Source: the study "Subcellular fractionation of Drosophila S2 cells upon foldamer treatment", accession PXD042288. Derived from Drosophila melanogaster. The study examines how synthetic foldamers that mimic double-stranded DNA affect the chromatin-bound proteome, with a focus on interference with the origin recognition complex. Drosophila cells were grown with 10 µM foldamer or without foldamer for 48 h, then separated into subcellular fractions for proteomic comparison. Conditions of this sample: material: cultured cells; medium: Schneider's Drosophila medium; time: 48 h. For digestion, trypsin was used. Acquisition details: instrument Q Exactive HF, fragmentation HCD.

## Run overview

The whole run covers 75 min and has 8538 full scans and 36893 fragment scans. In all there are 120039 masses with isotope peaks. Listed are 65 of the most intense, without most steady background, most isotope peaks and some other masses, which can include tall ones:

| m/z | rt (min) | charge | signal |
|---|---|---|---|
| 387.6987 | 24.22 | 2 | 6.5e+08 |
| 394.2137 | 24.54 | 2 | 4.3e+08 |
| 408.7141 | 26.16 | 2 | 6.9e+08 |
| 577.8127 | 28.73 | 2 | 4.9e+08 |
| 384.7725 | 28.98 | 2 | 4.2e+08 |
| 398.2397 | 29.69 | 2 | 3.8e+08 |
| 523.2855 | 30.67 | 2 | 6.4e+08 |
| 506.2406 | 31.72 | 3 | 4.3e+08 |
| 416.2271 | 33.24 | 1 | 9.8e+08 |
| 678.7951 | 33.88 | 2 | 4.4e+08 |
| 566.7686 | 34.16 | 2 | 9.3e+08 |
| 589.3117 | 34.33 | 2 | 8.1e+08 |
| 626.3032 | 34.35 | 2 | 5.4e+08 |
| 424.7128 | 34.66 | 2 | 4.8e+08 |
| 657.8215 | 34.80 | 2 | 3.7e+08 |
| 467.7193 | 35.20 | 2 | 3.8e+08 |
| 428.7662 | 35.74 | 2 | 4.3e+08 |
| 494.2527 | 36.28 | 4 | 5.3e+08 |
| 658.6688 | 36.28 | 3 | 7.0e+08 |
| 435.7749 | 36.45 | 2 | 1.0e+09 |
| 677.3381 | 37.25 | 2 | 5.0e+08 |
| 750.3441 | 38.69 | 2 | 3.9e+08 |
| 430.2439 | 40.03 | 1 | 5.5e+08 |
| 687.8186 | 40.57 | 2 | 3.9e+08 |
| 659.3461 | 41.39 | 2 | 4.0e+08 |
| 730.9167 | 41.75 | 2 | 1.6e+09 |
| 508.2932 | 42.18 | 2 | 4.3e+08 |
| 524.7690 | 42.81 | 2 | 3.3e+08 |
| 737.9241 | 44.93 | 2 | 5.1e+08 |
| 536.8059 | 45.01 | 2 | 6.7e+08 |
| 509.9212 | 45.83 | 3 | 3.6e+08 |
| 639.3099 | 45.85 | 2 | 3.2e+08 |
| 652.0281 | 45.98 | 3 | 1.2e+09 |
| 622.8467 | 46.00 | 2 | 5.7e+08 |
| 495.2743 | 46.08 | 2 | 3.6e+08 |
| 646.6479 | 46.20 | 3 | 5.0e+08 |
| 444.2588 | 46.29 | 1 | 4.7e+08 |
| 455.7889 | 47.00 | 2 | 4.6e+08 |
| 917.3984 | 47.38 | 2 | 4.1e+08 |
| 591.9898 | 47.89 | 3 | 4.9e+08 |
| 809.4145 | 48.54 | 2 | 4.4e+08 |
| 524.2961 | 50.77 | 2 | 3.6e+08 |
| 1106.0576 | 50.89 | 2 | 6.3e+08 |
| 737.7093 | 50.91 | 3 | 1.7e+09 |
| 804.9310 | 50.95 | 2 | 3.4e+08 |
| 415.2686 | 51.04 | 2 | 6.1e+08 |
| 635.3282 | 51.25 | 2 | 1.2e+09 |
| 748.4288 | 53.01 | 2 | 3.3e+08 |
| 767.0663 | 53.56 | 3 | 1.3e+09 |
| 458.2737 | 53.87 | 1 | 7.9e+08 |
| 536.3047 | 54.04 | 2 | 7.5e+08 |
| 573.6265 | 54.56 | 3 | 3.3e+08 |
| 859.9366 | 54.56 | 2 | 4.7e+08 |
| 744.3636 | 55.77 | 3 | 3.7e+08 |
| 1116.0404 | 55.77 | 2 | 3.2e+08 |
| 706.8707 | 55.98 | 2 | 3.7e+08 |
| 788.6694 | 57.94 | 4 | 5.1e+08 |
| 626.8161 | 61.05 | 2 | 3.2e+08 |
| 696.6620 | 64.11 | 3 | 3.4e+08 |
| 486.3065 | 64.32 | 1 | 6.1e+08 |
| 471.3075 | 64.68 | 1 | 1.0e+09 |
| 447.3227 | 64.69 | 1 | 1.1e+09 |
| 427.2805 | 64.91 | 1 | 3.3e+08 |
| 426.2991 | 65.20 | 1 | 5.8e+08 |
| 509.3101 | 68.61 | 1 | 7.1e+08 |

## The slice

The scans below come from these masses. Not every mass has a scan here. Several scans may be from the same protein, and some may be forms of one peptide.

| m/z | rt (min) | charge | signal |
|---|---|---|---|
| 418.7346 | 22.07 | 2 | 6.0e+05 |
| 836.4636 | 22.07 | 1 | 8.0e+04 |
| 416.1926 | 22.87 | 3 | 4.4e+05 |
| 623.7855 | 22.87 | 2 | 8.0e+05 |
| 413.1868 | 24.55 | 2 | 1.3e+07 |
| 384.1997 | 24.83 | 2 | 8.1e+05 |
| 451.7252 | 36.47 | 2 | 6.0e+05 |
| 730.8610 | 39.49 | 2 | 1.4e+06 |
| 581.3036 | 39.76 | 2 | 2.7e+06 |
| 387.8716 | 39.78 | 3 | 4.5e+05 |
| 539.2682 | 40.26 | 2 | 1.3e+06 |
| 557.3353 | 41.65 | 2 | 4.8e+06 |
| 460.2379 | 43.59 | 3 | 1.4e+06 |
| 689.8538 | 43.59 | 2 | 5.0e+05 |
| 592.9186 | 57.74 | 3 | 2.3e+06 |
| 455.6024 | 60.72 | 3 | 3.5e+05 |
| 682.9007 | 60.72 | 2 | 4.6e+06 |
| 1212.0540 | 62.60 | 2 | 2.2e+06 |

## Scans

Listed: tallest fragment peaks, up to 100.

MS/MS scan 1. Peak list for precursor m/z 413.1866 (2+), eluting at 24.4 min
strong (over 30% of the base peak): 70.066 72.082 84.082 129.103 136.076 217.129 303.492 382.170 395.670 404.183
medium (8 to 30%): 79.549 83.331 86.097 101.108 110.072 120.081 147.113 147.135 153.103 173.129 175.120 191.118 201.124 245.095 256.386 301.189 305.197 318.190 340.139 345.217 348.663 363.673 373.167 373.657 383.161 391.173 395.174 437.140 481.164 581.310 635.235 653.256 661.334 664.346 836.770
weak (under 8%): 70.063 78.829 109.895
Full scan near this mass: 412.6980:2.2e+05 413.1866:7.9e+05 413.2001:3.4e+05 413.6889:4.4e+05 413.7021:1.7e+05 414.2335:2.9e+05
Likeliest peptide: none found

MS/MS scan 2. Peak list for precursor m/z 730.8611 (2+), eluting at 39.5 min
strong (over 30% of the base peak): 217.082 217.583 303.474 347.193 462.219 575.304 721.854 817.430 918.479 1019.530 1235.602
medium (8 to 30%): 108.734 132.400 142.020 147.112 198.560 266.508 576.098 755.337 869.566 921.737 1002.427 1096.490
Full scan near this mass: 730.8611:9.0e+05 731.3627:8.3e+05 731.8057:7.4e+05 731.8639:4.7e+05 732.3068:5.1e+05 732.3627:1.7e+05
Likeliest peptide: QPSETTEILDAEK
How sure: 0.99
Explained peaks:
147.112: y1
217.082: internal SE
347.193: y3
462.219: y4
575.304: y5
721.854: parent-H2O^2
817.430: y7
918.479: y8
1019.530: y9
1235.602: y11

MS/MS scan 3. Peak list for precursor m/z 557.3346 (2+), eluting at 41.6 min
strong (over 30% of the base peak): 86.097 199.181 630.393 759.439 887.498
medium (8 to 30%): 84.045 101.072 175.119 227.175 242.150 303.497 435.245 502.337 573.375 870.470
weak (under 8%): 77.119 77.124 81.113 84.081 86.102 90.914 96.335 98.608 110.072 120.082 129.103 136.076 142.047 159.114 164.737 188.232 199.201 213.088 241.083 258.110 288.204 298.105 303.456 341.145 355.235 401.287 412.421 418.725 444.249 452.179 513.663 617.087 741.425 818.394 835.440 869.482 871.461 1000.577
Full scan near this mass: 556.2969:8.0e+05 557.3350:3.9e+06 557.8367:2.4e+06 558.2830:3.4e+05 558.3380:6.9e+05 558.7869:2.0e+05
Likeliest peptide: IIQEGATLLR
How sure: 0.99
Explained peaks:
84.045: imm. E-H2O
86.097: imm. L/I
101.072: imm. Q
175.119: y1
199.181: a2
227.175: b2
242.150: internal IQ
258.110: internal QE
288.204: y2
355.235: b3
401.287: y3
435.245: y8-H2O^2
444.249: y8^2
502.337: y4
573.375: y5
630.393: y6
741.425: y7-H2O
759.439: y7
869.482: y8-H2O
870.470: y8-NH3
887.498: y8
1000.577: y9

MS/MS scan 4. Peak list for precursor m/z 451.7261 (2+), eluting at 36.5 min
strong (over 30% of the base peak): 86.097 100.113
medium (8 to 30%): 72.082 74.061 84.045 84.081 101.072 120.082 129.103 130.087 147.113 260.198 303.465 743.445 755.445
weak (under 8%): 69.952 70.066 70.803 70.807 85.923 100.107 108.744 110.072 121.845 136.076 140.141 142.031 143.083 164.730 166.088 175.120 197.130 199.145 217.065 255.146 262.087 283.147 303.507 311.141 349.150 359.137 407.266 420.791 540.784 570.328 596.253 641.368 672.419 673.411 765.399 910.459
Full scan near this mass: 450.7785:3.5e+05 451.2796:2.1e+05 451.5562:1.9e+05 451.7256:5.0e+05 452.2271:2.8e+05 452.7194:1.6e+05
Likeliest peptide: M(+15.99)NAYFLK
How sure: 0.99
Explained peaks:
84.081: imm. K-NH3
86.097: imm. L/I
120.082: imm. F
129.103: y1-H2O
130.087: y1-NH3
136.076: imm. Y
147.113: y1
260.198: y2
262.087: b2
349.150: internal NAY
407.266: y3
570.328: y4
641.368: y5

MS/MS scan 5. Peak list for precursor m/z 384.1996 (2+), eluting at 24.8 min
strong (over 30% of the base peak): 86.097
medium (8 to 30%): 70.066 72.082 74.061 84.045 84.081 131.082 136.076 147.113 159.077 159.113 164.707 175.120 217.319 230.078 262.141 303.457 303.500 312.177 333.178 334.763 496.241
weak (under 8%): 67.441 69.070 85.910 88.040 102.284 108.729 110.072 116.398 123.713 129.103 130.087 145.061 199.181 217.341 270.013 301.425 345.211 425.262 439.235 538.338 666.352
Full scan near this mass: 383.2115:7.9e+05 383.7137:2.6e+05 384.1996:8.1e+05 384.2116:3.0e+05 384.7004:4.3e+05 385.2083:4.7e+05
Likeliest peptide: TGIYADK
How sure: 0.99
Explained peaks:
74.061: a1
84.081: imm. K-NH3
86.097: imm. L/I
88.040: imm. D
129.103: y1-H2O
130.087: y1-NH3
131.082: a2
136.076: imm. Y
147.113: y1
159.077: b2
262.141: y2
333.178: y3
496.241: y4
666.352: y6

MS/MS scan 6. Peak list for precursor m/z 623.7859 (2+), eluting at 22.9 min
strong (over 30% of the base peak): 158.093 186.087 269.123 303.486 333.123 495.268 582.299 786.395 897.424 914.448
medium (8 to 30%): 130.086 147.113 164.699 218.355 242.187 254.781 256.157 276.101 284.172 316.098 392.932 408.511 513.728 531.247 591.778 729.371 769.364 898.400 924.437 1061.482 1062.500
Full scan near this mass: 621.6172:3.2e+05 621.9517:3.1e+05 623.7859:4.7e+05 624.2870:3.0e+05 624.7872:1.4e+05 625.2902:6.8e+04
Likeliest peptide: NAM(+15.99)QGFSPNHK
How sure: 0.99
Explained peaks:
130.086: y1-NH3
147.113: y1
158.093: a2
186.087: b2
269.123: b3-CH4SO
276.101: internal M(+15.99)Q
284.172: y2
316.098: b3-NH3
333.123: b3
495.268: y4
531.247: y9^2
582.299: y5
729.371: y6
769.364: y7-NH3
786.395: y7
897.424: y8-NH3
914.448: y8
1061.482: y9

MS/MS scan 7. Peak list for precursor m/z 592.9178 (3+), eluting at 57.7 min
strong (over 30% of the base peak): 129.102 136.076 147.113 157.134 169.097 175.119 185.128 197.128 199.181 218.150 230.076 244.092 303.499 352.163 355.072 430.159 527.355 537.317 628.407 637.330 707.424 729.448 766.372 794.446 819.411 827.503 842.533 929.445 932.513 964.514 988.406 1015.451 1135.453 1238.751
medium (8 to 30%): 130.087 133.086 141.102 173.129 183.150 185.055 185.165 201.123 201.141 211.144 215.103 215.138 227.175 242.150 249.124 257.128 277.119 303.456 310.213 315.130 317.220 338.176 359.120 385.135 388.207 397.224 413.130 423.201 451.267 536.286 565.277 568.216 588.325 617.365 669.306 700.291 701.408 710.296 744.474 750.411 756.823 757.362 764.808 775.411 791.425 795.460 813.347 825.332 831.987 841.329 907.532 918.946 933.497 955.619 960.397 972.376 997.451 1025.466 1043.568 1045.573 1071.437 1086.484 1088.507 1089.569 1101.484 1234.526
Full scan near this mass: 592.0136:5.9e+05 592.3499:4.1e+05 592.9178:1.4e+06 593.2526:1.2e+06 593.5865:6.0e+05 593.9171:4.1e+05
Likeliest peptide: not identified

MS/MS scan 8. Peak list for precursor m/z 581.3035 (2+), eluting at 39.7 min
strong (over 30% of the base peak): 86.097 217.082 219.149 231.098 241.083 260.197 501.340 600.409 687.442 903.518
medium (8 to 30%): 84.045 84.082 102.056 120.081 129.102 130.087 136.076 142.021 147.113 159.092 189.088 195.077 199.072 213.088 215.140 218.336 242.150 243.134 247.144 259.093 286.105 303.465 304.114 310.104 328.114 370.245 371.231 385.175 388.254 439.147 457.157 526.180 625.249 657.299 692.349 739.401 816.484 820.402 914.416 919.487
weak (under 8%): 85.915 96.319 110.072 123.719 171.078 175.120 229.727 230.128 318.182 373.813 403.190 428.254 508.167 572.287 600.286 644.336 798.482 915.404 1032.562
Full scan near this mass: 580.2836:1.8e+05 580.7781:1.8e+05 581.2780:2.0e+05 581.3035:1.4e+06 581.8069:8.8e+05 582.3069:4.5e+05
Likeliest peptide: EESESVLQLK
How sure: 0.99
Explained peaks:
84.045: imm. E-H2O
84.082: imm. K-NH3
86.097: imm. L/I
102.056: a1
129.102: y1-H2O
130.087: y1-NH3
147.113: y1
189.088: internal ES-CO
199.072: internal ES-H2O
217.082: internal ES
231.098: a2
241.083: b2-H2O
242.150: internal LQ
259.093: b2
260.197: y2
286.105: internal SES-H2O
304.114: internal SES
328.114: b3-H2O
370.245: y3-H2O
371.231: y3-NH3
388.254: y3
428.254: internal SVLQ
457.157: b4-H2O
501.340: y4
600.409: y5
687.442: y6
816.484: y7
903.518: y8
1032.562: y9

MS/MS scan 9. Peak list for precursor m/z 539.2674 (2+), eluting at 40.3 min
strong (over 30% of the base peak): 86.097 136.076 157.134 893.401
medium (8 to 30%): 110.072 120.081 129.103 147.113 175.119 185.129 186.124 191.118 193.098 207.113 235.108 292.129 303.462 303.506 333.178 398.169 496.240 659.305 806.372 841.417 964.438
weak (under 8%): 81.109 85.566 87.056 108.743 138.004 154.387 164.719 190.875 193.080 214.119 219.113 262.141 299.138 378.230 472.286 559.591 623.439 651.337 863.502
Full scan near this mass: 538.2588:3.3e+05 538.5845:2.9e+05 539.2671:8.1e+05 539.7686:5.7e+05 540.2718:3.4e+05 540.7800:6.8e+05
Likeliest peptide: LASFYYADK
How sure: 0.99
Explained peaks:
86.097: imm. L/I
120.081: imm. F
129.103: y1-H2O
136.076: imm. Y
147.113: y1
157.134: a2
185.129: b2
207.113: internal SF-CO
235.108: internal SF
262.141: y2
333.178: y3
398.169: internal SFY
496.240: y4
659.305: y5
806.372: y6
893.401: y7
964.438: y8

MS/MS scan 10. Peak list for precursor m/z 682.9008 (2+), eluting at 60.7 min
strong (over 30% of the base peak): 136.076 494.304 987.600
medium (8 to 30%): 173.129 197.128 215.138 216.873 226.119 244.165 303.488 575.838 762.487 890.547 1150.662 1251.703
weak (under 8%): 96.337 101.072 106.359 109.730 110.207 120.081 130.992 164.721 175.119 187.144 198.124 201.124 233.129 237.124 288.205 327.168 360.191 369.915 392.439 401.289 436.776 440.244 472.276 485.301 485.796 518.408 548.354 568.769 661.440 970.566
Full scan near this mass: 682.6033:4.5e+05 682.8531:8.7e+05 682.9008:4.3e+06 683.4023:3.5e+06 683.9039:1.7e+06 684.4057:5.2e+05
Likeliest peptide: ITYPQTLFLLR
How sure: 0.99
Explained peaks:
101.072: imm. Q
120.081: imm. F
136.076: imm. Y
175.119: y1
187.144: a2
197.128: b2-H2O
198.124: internal PQ-CO
215.138: b2
226.119: internal PQ
288.205: y2
327.168: internal PQT
360.191: b3-H2O
401.289: y3
436.776: y7-H2O^2
485.301: y8-H2O^2
485.796: y8-NH3^2
494.304: y8^2
548.354: y4
575.838: y9^2
661.440: y5
762.487: y6
890.547: y7
970.566: y8-NH3
987.600: y8
1150.662: y9
1251.703: y10

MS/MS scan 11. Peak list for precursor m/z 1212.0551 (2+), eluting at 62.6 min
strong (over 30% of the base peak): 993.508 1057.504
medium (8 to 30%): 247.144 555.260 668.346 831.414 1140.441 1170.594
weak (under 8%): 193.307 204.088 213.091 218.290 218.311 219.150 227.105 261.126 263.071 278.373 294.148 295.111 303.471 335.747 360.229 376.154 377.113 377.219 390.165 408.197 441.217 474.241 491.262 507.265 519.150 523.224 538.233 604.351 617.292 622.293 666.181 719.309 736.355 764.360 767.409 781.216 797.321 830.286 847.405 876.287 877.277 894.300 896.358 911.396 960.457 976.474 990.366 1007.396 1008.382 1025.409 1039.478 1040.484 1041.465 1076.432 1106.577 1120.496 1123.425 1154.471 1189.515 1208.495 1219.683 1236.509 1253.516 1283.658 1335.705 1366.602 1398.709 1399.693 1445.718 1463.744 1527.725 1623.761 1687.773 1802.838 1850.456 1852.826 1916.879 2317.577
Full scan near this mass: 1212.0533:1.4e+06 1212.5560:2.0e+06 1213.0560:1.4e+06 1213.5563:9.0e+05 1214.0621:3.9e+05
Likeliest peptide: unidentified

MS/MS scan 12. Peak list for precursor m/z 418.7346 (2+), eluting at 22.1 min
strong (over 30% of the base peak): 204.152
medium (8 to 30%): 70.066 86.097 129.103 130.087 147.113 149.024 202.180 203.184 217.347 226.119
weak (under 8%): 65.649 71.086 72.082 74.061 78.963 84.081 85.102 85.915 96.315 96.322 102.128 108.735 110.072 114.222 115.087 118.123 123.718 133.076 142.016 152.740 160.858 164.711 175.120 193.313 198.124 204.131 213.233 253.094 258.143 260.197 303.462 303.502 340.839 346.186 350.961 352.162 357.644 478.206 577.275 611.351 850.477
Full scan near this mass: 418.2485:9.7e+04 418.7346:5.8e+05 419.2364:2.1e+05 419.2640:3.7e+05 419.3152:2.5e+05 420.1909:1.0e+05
Likeliest peptide: PQHDVLK
How sure: 0.90
Explained peaks:
70.066: imm. P
72.082: imm. V
84.081: imm. K-NH3
86.097: imm. L/I
110.072: imm. H
129.103: y1-H2O
130.087: y1-NH3
147.113: y1
198.124: a2
226.119: b2
260.197: y2
352.162: internal HDV
478.206: b4
577.275: b5
611.351: y5

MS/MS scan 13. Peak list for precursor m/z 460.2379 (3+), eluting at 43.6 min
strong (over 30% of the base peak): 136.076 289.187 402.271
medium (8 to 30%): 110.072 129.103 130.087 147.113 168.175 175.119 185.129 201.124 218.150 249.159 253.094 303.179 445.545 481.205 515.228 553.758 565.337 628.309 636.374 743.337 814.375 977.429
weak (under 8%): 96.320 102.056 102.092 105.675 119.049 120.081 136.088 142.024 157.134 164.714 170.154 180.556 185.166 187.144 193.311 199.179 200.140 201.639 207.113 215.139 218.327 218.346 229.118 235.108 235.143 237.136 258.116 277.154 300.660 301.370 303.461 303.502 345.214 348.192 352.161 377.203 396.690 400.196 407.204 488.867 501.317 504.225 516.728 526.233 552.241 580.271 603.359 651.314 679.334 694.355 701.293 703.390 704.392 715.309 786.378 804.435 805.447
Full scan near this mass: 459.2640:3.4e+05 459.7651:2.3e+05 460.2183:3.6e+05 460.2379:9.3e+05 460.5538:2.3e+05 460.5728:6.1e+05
Likeliest peptide: YVHDLDAYLAAK
How sure: 0.99
Explained peaks:
110.072: imm. H
129.103: y1-H2O
130.087: y1-NH3
136.076: imm. Y
147.113: y1
157.134: internal LA-CO
185.129: internal LA
200.140: y2-H2O
201.124: y2-NH3
201.639: y4^2
207.113: internal AY-CO
218.150: y2
229.118: internal DL
235.108: internal AY
235.143: a2
237.136: internal VH
249.159: internal YL-CO
253.094: internal HD
258.116: b4^2
277.154: internal YL
289.187: y3
348.192: internal AYL
352.161: internal VHD
400.196: b3
402.271: y4
481.205: internal HDLD
515.228: b4
565.337: y5
628.309: b5
636.374: y6
743.337: b6
786.378: a7
814.375: b7
977.429: b8

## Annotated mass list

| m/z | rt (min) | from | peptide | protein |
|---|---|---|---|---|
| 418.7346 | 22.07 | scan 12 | PQHDVLK | CanA-14F |
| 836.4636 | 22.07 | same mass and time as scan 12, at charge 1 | PQHDVLK | CanA-14F |
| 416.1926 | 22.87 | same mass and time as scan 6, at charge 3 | NAM(+15.99)QGFSPNHK | CanA-14F (or a close relative) |
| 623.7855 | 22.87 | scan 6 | NAM(+15.99)QGFSPNHK | CanA-14F (or a close relative) |
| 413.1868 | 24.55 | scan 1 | unknown | - |
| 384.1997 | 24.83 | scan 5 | TGIYADK | Dus3 |
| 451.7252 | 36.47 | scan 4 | M(+15.99)NAYFLK | P5CDh1 |
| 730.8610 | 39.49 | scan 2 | QPSETTEILDAEK | Dus3 |
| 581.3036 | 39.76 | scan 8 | EESESVLQLK | CanA-14F (or a close relative) |
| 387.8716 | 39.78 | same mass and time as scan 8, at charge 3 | EESESVLQLK | CanA-14F (or a close relative) |
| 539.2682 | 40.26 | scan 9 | LASFYYADK | P5CDh1 |
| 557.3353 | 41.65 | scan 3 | IIQEGATLLR | CanA-14F |
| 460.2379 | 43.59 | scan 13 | YVHDLDAYLAAK | Dus3 |
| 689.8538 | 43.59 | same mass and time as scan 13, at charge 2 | YVHDLDAYLAAK | Dus3 |
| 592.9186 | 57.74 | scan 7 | unknown | - |
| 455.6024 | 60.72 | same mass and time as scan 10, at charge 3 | ITYPQTLFLLR | CanA-14F (or a close relative) |
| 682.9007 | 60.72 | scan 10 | ITYPQTLFLLR | CanA-14F (or a close relative) |
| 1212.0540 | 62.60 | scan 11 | unknown | - |

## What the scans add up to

- Scans 2, 5 and 13: 3 peptides of tRNA-dihydrouridine(47) synthase [NAD(P)(+)] (Dus3, Q8MRT5). These scans cover residues 94-105, 211-223 and 391-397 of its 604 residues.
- Scans 3, 6, 8, 10 and 12: 5 peptides of Serine/threonine-protein phosphatase 2B catalytic subunit 3 (CanA-14F, Q9VXF1). These scans cover residues 115-121, 138-147, 212-222, 491-500 and 522-532 of its 584 residues. 3 of the peptides could also come from a close relative.
- Scans 4 and 9: 2 peptides of Multifunctional fusion protein (P5CDh1, Q8T3P0). These scans cover residues 100-108 and 181-187 of its 574 residues.